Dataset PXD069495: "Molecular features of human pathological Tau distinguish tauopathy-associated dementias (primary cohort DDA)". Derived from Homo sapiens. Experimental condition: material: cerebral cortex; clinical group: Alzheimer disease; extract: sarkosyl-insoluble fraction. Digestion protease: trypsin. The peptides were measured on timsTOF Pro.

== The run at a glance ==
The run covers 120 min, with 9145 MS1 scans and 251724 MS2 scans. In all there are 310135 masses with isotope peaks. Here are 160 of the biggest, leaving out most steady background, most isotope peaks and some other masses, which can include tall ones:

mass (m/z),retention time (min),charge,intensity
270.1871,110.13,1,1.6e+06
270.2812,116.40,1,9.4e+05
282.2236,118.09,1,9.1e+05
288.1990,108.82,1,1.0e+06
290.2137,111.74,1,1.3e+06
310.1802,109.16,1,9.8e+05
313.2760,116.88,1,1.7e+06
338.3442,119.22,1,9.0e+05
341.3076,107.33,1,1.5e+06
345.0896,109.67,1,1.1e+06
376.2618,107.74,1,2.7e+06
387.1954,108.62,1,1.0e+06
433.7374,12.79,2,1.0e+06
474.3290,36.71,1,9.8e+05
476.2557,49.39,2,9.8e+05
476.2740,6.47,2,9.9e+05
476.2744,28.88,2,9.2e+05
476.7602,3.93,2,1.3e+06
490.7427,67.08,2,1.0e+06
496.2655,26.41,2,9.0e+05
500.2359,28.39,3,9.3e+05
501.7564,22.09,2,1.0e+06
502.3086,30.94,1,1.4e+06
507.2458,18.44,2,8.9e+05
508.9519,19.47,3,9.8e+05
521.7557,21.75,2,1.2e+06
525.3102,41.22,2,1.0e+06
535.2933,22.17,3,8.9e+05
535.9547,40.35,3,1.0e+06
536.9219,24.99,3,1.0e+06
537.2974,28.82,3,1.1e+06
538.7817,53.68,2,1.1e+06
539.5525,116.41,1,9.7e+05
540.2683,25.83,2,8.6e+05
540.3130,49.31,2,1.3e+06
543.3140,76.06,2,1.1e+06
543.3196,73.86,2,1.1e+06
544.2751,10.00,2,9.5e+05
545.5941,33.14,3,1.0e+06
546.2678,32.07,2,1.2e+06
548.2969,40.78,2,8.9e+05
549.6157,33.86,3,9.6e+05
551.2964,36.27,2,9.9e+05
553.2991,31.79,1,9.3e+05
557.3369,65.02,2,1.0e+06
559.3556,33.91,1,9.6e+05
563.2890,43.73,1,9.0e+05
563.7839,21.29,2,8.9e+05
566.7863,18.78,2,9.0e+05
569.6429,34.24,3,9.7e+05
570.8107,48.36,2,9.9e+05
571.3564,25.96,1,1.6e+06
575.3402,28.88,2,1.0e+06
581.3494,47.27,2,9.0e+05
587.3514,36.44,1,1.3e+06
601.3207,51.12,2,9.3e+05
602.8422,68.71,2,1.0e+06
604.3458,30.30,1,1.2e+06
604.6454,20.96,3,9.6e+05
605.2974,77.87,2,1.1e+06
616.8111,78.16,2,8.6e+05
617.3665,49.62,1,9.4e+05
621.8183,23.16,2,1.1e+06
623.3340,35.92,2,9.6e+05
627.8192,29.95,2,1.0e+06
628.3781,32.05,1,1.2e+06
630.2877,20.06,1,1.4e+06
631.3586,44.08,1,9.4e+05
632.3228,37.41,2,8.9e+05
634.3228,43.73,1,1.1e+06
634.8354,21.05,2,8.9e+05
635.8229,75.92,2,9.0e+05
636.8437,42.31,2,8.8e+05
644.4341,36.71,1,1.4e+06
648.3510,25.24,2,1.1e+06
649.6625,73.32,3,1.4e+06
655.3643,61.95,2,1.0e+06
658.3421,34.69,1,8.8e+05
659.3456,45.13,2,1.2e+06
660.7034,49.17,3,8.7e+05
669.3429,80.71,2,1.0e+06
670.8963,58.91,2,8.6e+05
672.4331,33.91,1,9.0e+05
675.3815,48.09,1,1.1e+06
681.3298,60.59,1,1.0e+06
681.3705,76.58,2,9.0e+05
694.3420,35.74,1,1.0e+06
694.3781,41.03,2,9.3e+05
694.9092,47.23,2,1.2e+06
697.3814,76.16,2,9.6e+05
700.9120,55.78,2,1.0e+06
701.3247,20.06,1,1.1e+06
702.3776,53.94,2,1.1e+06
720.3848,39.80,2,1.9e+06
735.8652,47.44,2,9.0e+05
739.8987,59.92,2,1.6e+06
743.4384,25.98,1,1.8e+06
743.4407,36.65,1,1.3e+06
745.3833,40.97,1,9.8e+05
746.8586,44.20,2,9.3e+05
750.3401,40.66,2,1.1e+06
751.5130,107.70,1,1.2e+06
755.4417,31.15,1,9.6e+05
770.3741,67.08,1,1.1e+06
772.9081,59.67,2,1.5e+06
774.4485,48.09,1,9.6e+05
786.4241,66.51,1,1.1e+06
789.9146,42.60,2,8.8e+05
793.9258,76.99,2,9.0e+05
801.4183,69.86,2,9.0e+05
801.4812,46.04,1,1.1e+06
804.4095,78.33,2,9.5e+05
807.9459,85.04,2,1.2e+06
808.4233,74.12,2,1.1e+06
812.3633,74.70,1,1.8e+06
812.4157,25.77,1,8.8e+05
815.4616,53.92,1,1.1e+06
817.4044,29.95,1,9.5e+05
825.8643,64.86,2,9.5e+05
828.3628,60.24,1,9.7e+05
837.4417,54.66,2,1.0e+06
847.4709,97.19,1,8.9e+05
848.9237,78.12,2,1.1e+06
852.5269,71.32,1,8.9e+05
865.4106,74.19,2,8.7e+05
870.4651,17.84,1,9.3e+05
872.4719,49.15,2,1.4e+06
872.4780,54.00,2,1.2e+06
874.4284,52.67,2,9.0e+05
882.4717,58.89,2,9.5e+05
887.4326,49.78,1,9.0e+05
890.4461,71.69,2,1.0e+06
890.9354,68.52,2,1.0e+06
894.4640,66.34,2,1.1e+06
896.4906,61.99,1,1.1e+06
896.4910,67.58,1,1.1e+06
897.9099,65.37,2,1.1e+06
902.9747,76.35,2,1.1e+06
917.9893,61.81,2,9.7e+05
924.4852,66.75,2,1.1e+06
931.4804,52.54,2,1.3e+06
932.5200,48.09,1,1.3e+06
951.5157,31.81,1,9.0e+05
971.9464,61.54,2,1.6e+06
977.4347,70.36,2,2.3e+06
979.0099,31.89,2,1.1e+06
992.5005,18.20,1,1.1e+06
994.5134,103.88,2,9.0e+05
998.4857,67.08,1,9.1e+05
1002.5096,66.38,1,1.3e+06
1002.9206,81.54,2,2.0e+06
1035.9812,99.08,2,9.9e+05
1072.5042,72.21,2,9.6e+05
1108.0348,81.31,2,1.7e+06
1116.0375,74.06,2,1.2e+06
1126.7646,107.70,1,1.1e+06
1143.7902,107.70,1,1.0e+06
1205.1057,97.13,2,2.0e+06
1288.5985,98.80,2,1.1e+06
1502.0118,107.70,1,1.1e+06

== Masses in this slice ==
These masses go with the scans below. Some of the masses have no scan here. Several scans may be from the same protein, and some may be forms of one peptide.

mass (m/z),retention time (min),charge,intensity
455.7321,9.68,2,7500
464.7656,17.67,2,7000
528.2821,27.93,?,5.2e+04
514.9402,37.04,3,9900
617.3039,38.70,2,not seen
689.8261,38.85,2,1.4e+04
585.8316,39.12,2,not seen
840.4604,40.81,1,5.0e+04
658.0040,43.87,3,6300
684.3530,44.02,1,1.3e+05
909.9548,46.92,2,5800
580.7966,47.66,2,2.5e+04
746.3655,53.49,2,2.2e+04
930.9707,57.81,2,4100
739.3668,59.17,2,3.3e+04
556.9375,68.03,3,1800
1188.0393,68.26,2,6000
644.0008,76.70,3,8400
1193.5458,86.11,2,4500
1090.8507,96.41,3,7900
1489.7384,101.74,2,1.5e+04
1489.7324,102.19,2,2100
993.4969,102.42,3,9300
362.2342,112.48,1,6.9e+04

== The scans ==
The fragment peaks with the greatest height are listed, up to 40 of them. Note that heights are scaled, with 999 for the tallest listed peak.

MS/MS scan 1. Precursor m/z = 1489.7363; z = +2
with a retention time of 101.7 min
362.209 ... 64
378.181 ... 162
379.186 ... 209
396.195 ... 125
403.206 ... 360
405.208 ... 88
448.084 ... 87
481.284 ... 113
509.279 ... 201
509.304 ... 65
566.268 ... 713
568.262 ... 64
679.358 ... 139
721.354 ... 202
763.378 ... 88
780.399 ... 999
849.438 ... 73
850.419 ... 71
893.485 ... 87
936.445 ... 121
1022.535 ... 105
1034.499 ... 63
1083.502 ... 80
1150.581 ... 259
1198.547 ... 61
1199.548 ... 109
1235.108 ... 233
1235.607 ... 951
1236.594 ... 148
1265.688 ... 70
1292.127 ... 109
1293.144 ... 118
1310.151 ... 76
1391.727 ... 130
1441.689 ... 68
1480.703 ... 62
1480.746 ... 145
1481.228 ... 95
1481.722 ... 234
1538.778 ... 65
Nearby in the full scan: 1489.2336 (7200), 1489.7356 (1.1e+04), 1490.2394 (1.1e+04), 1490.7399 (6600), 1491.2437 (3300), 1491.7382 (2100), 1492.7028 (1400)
Interpreted peaks:
* 362.209 = internal TFI
* 378.181 = b3-H2O
* 396.195 = b3
* 403.206 = y3
* 481.284 = a4
* 509.279 = b4
* 566.268 = y4
* 679.358 = y5
* 721.354 = b6
* 763.378 = y6-NH3
* 780.399 = y6
* 893.485 = y7
* 936.445 = b8
* 1022.535 = y8
* 1083.502 = b9
* 1150.581 = y9
* 1198.547 = b10
* 1199.548 = b10 M+1
* 1235.108 = y20 2+
* 1235.607 = y20 2+ M+1
* 1391.727 = y11
* 1480.746 = prec-NH3 2+
* 1538.778 = y12
Top hit: FTFIPDQSFDQLFQLQEITLYNNR at M+1 [0.50]; or FTFIPDQSFDQ(deam)LFQLQEITLYNNR [0.40]; or other [0.10]

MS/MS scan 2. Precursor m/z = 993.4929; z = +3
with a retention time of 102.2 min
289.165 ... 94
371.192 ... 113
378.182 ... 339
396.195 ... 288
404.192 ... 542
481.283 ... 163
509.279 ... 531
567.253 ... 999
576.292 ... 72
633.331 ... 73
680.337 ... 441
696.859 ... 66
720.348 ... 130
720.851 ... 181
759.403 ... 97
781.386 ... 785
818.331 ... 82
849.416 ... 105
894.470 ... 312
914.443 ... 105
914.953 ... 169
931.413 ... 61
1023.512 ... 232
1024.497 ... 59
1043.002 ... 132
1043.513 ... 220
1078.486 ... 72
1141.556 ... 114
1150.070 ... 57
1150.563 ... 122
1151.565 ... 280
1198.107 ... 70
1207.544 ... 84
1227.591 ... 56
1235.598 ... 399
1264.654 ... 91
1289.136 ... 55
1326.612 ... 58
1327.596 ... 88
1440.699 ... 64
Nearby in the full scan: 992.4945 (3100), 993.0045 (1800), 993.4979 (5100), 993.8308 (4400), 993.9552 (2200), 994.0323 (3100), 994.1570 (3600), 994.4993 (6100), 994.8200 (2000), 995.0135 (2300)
Interpreted peaks:
* 289.165 = y2
* 371.192 = internal LQE
* 378.182 = b3-H2O
* 396.195 = b3
* 404.192 = y3
* 481.283 = a4
* 509.279 = b4
* 567.253 = y4
* 576.292 = y9 2+
* 680.337 = y5
* 696.859 = y11 2+
* 781.386 = y6
* 849.416 = b7
* 894.470 = y7
* 1023.512 = y8
* 1151.565 = y9
* 1235.598 = y20 2+
* 1264.654 = y10
* 1326.612 = b11
Top hit: FTFIPDQSFDQLFQLQEITLYN(deam)NR [0.70]; or FTFIPDQSFDQLFQLQEITLYNN(deam)R [0.25]
The fragments leave the site open.

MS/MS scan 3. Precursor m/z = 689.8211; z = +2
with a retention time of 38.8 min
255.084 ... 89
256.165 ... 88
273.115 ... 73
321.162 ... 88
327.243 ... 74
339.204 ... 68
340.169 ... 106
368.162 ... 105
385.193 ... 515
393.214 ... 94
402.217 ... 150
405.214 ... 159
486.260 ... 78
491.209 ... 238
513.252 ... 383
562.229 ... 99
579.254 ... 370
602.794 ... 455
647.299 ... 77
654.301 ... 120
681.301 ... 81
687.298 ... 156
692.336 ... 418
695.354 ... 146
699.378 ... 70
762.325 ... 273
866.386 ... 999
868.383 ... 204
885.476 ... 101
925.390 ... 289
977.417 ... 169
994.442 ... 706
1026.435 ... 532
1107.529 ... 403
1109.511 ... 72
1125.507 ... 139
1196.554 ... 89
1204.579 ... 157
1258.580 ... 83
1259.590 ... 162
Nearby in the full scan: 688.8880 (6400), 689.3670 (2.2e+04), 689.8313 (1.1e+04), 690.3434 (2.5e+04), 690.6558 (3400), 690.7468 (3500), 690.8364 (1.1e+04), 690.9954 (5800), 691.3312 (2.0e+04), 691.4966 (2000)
Interpreted peaks:
* 339.204 = internal PLQ
* 385.193 = b3
* 405.214 = y3
* 513.252 = b4
* 562.229 = y4-NH3
* 579.254 = y4
* 602.794 = y9 2+
* 681.301 = prec-NH3 2+
* 687.298 = b5
* 692.336 = y5
* 866.386 = y6
* 977.417 = y7-NH3
* 994.442 = y7
* 1107.529 = y8
* 1204.579 = y9
Top hit: C(pam)PLQC(pam)IC(pam)TER [0.99]

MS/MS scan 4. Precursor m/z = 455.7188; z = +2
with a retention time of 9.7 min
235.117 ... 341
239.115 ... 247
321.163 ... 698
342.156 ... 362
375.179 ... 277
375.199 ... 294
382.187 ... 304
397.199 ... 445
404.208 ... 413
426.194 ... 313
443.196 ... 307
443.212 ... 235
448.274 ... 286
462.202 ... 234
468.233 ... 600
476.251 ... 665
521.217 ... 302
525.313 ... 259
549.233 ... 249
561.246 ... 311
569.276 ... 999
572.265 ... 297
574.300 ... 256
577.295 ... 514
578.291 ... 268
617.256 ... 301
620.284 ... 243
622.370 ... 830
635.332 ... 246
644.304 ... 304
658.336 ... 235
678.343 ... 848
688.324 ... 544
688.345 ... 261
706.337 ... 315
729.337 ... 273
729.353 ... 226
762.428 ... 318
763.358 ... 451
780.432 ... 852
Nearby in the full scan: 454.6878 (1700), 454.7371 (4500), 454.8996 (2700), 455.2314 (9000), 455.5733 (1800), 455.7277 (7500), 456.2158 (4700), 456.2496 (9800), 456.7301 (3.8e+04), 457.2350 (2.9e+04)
Interpreted peaks:
* 321.163 = y2
* 342.156 = b3
* 382.187 = y6 2+
* 443.196 = b4
* 468.233 = y3
* 569.276 = y4
* 572.265 = b5-H2O
* 688.324 = y5-H2O
* 706.337 = y5
* 763.358 = y6
Top hit: FGHTFC(pam)K [0.99]

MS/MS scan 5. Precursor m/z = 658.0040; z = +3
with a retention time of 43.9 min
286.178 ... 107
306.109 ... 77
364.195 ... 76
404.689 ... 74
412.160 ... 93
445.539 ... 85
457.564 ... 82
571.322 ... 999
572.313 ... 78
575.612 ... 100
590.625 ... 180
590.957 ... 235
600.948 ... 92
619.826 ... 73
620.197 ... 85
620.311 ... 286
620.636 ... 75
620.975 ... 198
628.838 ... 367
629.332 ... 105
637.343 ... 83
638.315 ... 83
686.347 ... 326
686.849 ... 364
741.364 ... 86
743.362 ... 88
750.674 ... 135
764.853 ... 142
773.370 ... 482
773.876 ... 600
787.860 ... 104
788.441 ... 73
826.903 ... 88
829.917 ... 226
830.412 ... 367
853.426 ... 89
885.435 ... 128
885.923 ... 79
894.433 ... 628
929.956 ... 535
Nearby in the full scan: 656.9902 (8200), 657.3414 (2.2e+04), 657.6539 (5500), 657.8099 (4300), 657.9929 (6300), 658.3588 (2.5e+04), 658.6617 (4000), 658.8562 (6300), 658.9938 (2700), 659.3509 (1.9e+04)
Interpreted peaks:
* 286.178 = a3
* 571.322 = y9 2+
* 619.826 = y10-H2O 2+
* 620.311 = y10-NH3 2+
* 628.838 = y10 2+
* 686.347 = y11 2+
* 686.849 = y11 2+ M+1
* 764.853 = y12-NH3 2+
* 773.370 = y12 2+
* 773.876 = y12 2+ M+1
* 829.917 = y13 2+
* 830.412 = y13 2+ M+1
* 885.435 = y14-H2O 2+
* 885.923 = y14-NH3 2+
* 894.433 = y14 2+
* 929.956 = y15 2+
Top hit: IAELC(pam)DDPKERDDILR [0.90]

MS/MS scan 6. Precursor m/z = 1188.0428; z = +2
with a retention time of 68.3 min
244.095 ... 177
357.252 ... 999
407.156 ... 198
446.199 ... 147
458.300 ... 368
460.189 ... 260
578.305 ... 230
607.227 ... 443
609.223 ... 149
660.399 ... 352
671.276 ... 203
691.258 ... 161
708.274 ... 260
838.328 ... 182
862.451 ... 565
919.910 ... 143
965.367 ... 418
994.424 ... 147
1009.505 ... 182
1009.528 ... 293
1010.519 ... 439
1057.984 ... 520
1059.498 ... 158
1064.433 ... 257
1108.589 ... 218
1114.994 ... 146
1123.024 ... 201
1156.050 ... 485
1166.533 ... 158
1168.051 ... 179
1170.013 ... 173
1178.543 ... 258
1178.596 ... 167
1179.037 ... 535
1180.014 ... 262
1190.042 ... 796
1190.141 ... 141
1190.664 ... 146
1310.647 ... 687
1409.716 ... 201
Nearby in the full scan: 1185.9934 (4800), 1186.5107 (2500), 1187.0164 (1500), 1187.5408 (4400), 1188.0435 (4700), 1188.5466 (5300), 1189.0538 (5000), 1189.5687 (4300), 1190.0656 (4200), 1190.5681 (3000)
Interpreted peaks:
* 357.252 = y3
* 458.300 = y4
* 460.189 = b4
* 607.227 = b5
* 660.399 = y6
* 708.274 = b6
* 862.451 = y8
* 965.367 = b8
* 1009.528 = y9
* 1057.984 = y19 2+
* 1064.433 = b9
* 1108.589 = y10
* 1178.543 = prec-H2O 2+
* 1179.037 = prec-NH3 2+
* 1310.647 = y12
* 1409.716 = y13
Top hit: MQEAM(ox)TQEVSDVFSDTTTPIK at M+1 [0.90]

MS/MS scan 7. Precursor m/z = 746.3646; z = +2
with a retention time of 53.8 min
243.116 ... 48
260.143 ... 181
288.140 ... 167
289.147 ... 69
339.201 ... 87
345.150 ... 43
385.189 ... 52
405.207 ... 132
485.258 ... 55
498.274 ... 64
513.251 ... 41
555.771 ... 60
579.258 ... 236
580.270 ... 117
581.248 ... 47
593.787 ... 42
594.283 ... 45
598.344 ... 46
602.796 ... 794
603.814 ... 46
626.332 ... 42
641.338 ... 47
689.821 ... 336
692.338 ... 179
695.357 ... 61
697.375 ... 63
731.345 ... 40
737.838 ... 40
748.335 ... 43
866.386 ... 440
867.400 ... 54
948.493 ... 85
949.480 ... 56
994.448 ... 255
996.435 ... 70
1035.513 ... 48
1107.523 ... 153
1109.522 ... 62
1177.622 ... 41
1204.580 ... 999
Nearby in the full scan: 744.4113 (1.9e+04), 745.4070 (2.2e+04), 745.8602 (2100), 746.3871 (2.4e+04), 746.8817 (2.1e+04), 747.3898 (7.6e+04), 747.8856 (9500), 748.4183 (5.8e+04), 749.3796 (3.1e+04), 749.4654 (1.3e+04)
Relative to scan 3, this peptide measures about 113.09 Da heavier. Shared peaks include scan 3's y3, y4, y5, y6, y7, y8, y9 and y9 2+. Moved by the same mass: scan 3's b3 to 498.274 (b4 here), b4 to 626.332 (b5 here).
Interpreted peaks:
* 260.143 = a2
* 288.140 = b2
* 339.201 = internal PLQ
* 385.189 = b3
* 405.207 = y3
* 498.274 = b4
* 513.251 = internal C(pam)PLQ
* 579.258 = y4
* 593.787 = y9-H2O 2+
* 594.283 = y9-NH3 2+
* 602.796 = y9 2+
* 626.332 = b5
* 689.821 = y10 2+
* 692.338 = y5
* 737.838 = prec-NH3 2+
* 866.386 = y6
* 994.448 = y7
* 1107.523 = y8
* 1204.580 = y9
Top hit: IC(pam)PLQC(pam)IC(pam)TER [0.99]

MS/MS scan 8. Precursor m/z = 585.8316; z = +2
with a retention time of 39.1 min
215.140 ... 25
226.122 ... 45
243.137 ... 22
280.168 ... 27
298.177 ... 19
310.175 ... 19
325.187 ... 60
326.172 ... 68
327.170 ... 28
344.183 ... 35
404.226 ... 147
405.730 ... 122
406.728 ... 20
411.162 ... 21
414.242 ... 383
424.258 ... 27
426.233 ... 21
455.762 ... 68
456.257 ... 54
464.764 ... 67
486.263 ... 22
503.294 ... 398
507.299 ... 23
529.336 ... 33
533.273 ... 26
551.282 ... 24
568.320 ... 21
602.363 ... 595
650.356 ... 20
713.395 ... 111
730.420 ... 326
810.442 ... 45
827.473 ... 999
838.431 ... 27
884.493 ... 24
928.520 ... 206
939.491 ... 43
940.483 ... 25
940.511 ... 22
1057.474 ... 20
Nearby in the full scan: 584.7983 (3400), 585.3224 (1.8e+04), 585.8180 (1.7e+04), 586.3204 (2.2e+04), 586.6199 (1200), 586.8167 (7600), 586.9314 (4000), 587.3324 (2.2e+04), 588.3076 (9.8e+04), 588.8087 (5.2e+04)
Interpreted peaks:
* 215.140 = a2
* 243.137 = b2
* 325.187 = internal PQV
* 326.172 = b3-H2O
* 344.183 = b3
* 404.226 = y4
* 405.730 = y8-NH3 2+
* 414.242 = y8 2+
* 424.258 = internal PQVV
* 426.233 = internal TPQV
* 455.762 = y9-H2O 2+
* 456.257 = y9-NH3 2+
* 464.764 = y9 2+
* 486.263 = y5-NH3
* 503.294 = y5
* 551.282 = b5-H2O
* 602.363 = y6
* 650.356 = b6-H2O
* 713.395 = y7-NH3
* 730.420 = y7
* 810.442 = y8-NH3
* 827.473 = y8
* 928.520 = y9
Top hit: ELTPQVVSAAR [0.99]

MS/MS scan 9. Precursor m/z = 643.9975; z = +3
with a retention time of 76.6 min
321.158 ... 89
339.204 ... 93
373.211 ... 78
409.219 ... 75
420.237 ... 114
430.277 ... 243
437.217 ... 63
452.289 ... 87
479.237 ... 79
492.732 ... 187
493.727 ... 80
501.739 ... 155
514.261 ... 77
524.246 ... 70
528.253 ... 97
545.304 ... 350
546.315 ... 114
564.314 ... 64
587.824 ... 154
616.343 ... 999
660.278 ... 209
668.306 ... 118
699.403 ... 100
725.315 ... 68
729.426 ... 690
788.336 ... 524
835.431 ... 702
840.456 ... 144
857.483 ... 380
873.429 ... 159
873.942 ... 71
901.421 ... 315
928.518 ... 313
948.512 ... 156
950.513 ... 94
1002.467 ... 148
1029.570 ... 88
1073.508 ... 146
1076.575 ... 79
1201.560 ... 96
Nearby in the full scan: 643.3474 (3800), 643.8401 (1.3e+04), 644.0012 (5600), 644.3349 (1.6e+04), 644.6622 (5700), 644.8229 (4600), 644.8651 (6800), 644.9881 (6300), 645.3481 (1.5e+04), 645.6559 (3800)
Interpreted peaks:
* 420.237 = y8-H2O 2+
* 430.277 = y4
* 492.732 = b8-H2O 2+
* 501.739 = b8 2+
* 528.253 = b9-H2O 2+
* 545.304 = y5
* 616.343 = y6
* 660.278 = b5
* 729.426 = y7
* 788.336 = b6
* 840.456 = y8-NH3
* 857.483 = y8
* 873.429 = a7
* 901.421 = b7
* 928.518 = y9
* 1002.467 = b8
* 1029.570 = y10
* 1073.508 = b9
* 1201.560 = b10
Top hit: C(pam)DRVDQLTAQLADLAAR [0.99]

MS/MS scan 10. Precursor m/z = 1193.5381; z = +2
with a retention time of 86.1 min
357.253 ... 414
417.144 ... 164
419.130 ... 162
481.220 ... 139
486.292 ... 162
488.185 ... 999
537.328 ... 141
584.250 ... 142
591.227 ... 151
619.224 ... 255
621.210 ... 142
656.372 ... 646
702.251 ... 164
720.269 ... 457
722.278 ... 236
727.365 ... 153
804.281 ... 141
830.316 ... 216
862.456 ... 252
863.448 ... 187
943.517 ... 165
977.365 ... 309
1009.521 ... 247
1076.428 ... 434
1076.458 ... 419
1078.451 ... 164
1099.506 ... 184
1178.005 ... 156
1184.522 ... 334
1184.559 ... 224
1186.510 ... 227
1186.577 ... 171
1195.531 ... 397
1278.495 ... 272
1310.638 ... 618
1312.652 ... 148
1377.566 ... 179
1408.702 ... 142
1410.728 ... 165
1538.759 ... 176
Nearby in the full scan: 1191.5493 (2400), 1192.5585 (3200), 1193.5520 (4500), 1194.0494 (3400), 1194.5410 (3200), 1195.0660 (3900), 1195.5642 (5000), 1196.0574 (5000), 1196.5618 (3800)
Interpreted peaks:
* 357.253 = y3
* 417.144 = b3
* 488.185 = b4
* 591.227 = a5
* 619.224 = b5
* 702.251 = b6-H2O
* 720.269 = b6
* 830.316 = b7-H2O
* 862.456 = y8
* 977.365 = b8
* 1009.521 = y9
* 1076.428 = b9
* 1184.522 = prec-H2O 2+
* 1278.495 = b11
* 1310.638 = y12
* 1377.566 = b12
* 1538.759 = y14
Top hit: (fo)-MQEAMTQEVSDVFSDTTTPIK [0.90]

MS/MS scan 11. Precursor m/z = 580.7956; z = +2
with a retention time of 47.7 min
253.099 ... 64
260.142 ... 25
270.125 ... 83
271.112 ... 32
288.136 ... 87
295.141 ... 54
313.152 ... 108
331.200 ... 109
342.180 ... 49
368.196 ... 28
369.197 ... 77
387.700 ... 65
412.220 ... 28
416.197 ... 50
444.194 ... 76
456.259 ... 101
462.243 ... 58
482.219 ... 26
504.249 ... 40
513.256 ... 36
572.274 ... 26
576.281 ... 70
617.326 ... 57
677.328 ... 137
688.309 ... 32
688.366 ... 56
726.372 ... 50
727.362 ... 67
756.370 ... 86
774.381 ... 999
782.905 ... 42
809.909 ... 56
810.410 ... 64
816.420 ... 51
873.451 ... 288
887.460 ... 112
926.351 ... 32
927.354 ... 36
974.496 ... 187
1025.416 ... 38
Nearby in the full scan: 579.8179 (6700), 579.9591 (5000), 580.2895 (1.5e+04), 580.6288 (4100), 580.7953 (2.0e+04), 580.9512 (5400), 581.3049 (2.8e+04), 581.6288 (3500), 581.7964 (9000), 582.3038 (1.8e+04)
Interpreted peaks:
* 260.142 = a2
* 270.125 = b2-H2O
* 288.136 = b2
* 295.141 = internal PTN-H2O
* 313.152 = internal PTN
* 331.200 = y3
* 369.197 = b3-H2O
* 387.700 = y7 2+
* 412.220 = internal VPTN
* 444.194 = internal PTNM
* 462.243 = y4
* 572.274 = prec-NH3 2+
* 576.281 = y5
* 677.328 = y6
* 756.370 = y7-H2O
* 774.381 = y7
* 873.451 = y8
* 974.496 = y9
Top hit: WTVPTNMPSK [0.99]

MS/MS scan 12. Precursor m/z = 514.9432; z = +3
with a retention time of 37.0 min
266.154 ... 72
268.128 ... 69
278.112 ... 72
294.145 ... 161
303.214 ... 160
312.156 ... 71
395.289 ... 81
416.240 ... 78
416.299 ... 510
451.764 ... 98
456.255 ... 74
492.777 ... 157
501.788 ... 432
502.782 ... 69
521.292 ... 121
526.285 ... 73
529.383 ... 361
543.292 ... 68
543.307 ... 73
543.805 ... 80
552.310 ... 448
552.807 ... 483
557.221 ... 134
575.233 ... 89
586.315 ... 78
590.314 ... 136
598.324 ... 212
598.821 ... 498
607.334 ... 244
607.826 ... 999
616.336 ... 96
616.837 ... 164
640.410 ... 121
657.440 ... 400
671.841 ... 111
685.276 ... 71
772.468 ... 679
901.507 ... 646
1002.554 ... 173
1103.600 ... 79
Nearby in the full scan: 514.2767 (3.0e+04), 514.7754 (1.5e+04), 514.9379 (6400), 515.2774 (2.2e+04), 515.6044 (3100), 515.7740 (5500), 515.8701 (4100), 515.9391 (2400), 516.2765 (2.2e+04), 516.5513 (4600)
Interpreted peaks: none made
Top hit: none found

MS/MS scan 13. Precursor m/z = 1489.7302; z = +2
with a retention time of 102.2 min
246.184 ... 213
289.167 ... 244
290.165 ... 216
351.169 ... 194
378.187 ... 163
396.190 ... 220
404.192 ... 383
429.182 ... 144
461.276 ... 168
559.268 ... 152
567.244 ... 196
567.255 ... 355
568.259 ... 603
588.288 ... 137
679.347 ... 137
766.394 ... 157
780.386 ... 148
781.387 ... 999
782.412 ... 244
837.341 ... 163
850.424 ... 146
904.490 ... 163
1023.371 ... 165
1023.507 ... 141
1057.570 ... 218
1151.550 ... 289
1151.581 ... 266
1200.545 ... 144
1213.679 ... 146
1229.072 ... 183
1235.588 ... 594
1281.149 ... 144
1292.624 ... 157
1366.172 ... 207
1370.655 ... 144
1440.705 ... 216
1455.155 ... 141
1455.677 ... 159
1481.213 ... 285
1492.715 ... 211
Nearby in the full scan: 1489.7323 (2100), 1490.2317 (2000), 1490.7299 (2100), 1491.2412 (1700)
Interpreted peaks:
* 289.167 = y2
* 378.187 = b3-H2O
* 396.190 = b3
* 404.192 = y3
* 567.255 = y4
* 781.387 = y6
* 1023.507 = y8
* 1151.581 = y9
* 1235.588 = y20 2+
* 1481.213 = prec-NH3 2+
Top hit: FTFIPDQSFDQLFQLQEITLYN(deam)NR [0.75]; or FTFIPDQSFDQLFQLQEITLYNN(deam)R [0.10]
The fragments leave the site open.

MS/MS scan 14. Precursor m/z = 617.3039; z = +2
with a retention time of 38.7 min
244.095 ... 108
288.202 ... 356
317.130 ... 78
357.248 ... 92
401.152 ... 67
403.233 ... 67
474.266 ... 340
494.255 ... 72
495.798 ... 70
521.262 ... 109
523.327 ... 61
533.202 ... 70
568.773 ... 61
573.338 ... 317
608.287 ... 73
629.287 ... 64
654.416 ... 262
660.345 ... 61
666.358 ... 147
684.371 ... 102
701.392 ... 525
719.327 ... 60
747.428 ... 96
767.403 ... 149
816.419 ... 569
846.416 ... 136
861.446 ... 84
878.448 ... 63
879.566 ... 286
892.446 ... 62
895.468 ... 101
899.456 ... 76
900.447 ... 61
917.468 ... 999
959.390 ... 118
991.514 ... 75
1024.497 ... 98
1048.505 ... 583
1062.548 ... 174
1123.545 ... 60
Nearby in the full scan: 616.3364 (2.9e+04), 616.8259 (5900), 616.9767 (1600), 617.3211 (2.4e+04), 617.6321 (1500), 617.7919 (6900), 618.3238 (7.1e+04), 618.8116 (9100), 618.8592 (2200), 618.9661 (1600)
Interpreted peaks:
* 288.202 = y2
* 317.130 = b3
* 401.152 = b4-NH3
* 403.233 = y3
* 474.266 = y4
* 533.202 = b5
* 573.338 = y5
* 608.287 = prec-H2O 2+
* 684.371 = y6-NH3
* 701.392 = y6
* 816.419 = y7
* 899.456 = y8-H2O
* 900.447 = y8-NH3
* 917.468 = y8
* 1048.505 = y9
Top hit: GQMTDQVADLR [0.99]

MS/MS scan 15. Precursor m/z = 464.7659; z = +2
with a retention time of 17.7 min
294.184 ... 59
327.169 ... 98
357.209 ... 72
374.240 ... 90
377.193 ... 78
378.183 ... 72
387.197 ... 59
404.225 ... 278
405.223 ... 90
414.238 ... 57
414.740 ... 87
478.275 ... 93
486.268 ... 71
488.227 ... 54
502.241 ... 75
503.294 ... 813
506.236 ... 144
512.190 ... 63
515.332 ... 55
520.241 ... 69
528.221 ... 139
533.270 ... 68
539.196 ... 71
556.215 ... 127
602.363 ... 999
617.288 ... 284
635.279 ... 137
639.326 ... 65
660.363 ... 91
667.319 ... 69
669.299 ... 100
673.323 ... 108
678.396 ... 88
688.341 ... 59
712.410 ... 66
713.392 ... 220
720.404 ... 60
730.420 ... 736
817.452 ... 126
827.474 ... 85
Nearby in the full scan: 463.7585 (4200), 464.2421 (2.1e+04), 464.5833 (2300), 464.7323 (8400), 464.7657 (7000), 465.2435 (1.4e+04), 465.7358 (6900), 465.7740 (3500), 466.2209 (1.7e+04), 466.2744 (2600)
Against scan 8, this peptide measures about 242.13 Da lighter. The peaks in common include scan 8's y4, y5, y6, y7, y8 and y8 2+.
Interpreted peaks:
* 327.169 = b3
* 387.197 = y4-NH3
* 404.225 = y4
* 414.238 = y8 2+
* 486.268 = y5-NH3
* 503.294 = y5
* 602.363 = y6
* 712.410 = y7-H2O
* 713.392 = y7-NH3
* 730.420 = y7
* 827.474 = y8
Top hit: TPQVVSAAR [0.99]

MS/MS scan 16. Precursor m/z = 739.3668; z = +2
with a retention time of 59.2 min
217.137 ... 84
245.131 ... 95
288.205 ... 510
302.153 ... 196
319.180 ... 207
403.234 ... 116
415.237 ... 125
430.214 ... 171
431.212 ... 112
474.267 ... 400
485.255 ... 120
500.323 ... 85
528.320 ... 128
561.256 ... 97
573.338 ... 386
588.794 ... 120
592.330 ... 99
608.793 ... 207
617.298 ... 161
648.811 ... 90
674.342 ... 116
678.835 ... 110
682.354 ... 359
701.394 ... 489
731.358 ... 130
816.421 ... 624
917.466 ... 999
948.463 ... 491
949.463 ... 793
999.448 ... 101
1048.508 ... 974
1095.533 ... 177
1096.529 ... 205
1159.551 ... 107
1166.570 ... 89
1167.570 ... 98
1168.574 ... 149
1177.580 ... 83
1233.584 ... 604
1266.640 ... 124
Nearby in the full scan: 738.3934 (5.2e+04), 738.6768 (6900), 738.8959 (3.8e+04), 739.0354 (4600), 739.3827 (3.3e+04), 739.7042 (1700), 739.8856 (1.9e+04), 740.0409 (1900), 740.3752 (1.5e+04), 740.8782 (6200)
Against scan 14, this peptide measures about 244.13 Da heavier. Shared peaks include scan 14's y2, y3, y4, y5, y6, y7, y8 and y9. Moved by the same mass: scan 14's b3 to 561.256 (b5 here).
Interpreted peaks:
* 217.137 = a2
* 245.131 = b2
* 288.205 = y2
* 302.153 = b3
* 403.234 = y3
* 430.214 = b4
* 474.267 = y4
* 561.256 = b5
* 573.338 = y5
* 588.794 = y10 2+
* 608.793 = y11-NH3 2+
* 617.298 = y11 2+
* 701.394 = y6
* 816.421 = y7
* 917.466 = y8
* 1048.508 = y9
* 1159.551 = y10-NH3
* 1233.584 = y11
Top hit: MLGQMTDQVADLR [0.99]
Probably co-isolated: IPVAFPSGDASSLSK (2+, m/z 738.40): b5 528.320, y6 592.330, y10 948.463, y11 1095.533, y12 1166.570

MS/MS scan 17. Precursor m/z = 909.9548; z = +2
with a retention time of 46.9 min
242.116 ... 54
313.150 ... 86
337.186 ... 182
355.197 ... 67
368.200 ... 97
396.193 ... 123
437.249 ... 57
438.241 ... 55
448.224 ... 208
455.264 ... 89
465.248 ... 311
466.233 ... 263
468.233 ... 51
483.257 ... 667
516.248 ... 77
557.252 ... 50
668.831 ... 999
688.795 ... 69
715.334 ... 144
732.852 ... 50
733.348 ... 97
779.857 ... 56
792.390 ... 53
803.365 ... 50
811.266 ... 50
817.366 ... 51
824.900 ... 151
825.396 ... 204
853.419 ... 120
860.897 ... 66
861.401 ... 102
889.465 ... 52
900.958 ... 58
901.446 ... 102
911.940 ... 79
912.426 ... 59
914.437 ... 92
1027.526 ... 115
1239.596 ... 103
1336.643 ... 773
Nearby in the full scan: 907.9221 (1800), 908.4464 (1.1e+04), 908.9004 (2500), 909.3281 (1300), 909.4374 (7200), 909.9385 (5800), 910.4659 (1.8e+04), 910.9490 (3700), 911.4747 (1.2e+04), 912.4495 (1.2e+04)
Interpreted peaks:
* 242.116 = internal GPS
* 313.150 = internal PSQ
* 337.186 = b4-H2O
* 355.197 = b4
* 455.264 = a5
* 465.248 = b5-H2O
* 466.233 = b5-NH3
* 483.257 = b5
* 516.248 = y4
* 668.831 = y12 2+
* 715.334 = y6
* 732.852 = y13 2+
* 792.390 = b8
* 824.900 = y15 2+
* 825.396 = y7-H2O
* 853.419 = y16 2+
* 900.958 = prec-H2O 2+
* 901.446 = prec-NH3 2+
* 914.437 = y8
* 1027.526 = y9
* 1239.596 = y11
* 1336.643 = y12
Top hit: LGPSQPPDLAQAQDEPR [0.99]

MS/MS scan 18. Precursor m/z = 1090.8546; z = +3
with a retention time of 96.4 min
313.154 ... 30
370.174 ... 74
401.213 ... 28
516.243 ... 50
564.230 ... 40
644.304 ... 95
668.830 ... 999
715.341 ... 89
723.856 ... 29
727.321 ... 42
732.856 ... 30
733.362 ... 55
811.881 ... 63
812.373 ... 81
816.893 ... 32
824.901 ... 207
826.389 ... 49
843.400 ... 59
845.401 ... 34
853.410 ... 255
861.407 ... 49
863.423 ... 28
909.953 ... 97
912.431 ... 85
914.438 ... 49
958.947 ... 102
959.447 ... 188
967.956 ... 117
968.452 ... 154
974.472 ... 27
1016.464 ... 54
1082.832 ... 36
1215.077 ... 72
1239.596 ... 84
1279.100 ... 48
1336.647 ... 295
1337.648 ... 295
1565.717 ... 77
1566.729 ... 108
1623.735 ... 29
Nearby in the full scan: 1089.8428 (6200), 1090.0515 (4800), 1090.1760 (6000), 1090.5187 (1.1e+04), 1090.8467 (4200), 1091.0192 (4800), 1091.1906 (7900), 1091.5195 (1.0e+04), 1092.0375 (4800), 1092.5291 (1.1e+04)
Against scan 17, the neutral mass is about 1451.65 Da heavier. Shared peaks include scan 17's y6, y8, y11, y12, y12 2+, y13 2+, y15 2+ and y16 2+.
Interpreted peaks:
* 370.174 = internal GPSQ
* 401.213 = y3
* 516.243 = y4
* 564.230 = b5
* 644.304 = y5
* 668.830 = y12 2+
* 715.341 = y6
* 723.856 = y13-H2O 2+
* 732.856 = y13 2+
* 811.881 = b14 2+
* 824.901 = y15 2+
* 843.400 = y7
* 853.410 = y16 2+
* 909.953 = y17 2+
* 914.438 = y8
* 958.947 = b17-H2O 2+
* 959.447 = b17-NH3 2+
* 967.956 = b17 2+
* 968.452 = b17 2+ M+1
* 1016.464 = b18 2+
* 1215.077 = y22-H2O 2+
* 1239.596 = y11
* 1336.647 = y12
* 1337.648 = y12 M+1
* 1565.717 = b13
* 1566.729 = b13 M+1
Top hit: DYLGDFIEHYAQLGPSQPPDLAQAQDEPR [0.90]

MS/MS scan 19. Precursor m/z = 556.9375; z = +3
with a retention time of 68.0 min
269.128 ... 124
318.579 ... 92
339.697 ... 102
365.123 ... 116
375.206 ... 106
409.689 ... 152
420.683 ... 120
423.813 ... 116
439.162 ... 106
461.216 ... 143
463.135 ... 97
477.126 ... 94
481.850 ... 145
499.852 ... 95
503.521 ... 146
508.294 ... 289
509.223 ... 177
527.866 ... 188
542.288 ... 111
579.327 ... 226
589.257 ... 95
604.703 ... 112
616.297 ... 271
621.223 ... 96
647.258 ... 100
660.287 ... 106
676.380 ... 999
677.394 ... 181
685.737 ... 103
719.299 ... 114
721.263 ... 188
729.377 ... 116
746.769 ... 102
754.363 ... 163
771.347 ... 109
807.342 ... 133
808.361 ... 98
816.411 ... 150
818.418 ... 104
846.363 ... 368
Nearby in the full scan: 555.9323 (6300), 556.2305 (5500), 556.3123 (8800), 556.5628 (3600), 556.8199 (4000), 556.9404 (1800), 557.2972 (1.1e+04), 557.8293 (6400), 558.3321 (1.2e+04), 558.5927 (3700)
Interpreted peaks:
* 508.294 = y4
* 579.327 = y5
* 589.257 = b5
* 660.287 = b6
* 676.380 = y6
* 846.363 = b7
Top hit: SEDKEAWFPASFVR [0.90]

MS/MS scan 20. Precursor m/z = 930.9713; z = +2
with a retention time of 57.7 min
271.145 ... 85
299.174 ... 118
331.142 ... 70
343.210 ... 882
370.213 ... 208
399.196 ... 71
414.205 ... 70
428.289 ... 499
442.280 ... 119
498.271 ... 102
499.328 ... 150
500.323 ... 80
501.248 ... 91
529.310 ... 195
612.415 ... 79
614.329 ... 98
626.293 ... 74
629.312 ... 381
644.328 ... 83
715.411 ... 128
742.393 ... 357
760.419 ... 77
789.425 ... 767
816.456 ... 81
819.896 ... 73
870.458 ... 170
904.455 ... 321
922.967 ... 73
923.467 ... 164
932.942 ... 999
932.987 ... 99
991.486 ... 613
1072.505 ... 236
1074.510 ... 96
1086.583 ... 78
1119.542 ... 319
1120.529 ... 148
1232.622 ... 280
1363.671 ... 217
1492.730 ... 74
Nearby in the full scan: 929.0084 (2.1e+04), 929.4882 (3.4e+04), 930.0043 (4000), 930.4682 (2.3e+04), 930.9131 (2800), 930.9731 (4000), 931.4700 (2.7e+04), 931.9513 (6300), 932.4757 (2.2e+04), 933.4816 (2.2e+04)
Interpreted peaks:
* 299.174 = b3
* 331.142 = internal AQM
* 343.210 = y3
* 370.213 = b4
* 442.280 = y4
* 498.271 = b5
* 501.248 = internal QMLQ
* 529.310 = y5
* 629.312 = b6
* 742.393 = b7
* 789.425 = y7
* 870.458 = b8
* 904.455 = y8
* 991.486 = y9
* 1072.505 = b10
* 1119.542 = y10
* 1232.622 = y11
* 1363.671 = y12
Top hit: VQAAQMLQSDPYSVPAR [0.99]

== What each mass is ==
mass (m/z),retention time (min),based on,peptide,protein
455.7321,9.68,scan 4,FGHTFC(pam)K,PURA
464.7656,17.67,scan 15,TPQVVSAAR,VCL
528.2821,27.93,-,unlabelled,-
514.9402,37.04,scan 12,unlabelled,-
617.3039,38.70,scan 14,GQMTDQVADLR,VCL
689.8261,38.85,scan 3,C(pam)PLQC(pam)IC(pam)TER,OMG
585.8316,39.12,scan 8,ELTPQVVSAAR,VCL
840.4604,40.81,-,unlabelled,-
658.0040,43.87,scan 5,IAELC(pam)DDPKERDDILR,VCL
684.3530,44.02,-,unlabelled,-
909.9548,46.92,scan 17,LGPSQPPDLAQAQDEPR,PURA
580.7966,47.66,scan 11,WTVPTNMPSK,OMG
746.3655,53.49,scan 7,IC(pam)PLQC(pam)IC(pam)TER,OMG
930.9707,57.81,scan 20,VQAAQMLQSDPYSVPAR,VCL
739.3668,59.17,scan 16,MLGQMTDQVADLR,VCL
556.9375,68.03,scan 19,SEDKEAWFPASFVR,SPATA13
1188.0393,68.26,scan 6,MQEAM(ox)TQEVSDVFSDTTTPIK at M+1,VCL
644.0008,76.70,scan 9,C(pam)DRVDQLTAQLADLAAR,VCL
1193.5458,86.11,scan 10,(fo)-MQEAMTQEVSDVFSDTTTPIK,VCL
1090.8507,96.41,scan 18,DYLGDFIEHYAQLGPSQPPDLAQAQDEPR,PURA
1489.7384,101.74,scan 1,FTFIPDQSFDQLFQLQEITLYNNR at M+1 (modification uncertain),OMG
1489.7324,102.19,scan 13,FTFIPDQSFDQLFQLQEITLYN(deam)NR (site uncertain),OMG
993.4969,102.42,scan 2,FTFIPDQSFDQLFQLQEITLYN(deam)NR (site uncertain),OMG
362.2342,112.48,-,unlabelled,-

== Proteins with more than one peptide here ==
- Scans 1, 2, 3, 7, 11 and 13: 4 peptides of Oligodendrocyte-myelin glycoprotein (OMG, P23515). These scans cover residues 25-35, 159-168 and 203-226 of its 440 residues.
- Scans 4, 17 and 18: 3 peptides of Transcriptional activator protein Pur-alpha (PURA, Q00577). These scans cover residues 112-140 and 267-273 of its 322 residues.
- Scans 5, 6, 8, 9, 10, 14, 15, 16 and 20: 8 peptides of Vinculin (VCL, P18206). These scans cover residues 89-105, 327-339, 418-433, 545-561, 587-607 and 670-680 of its 1134 residues.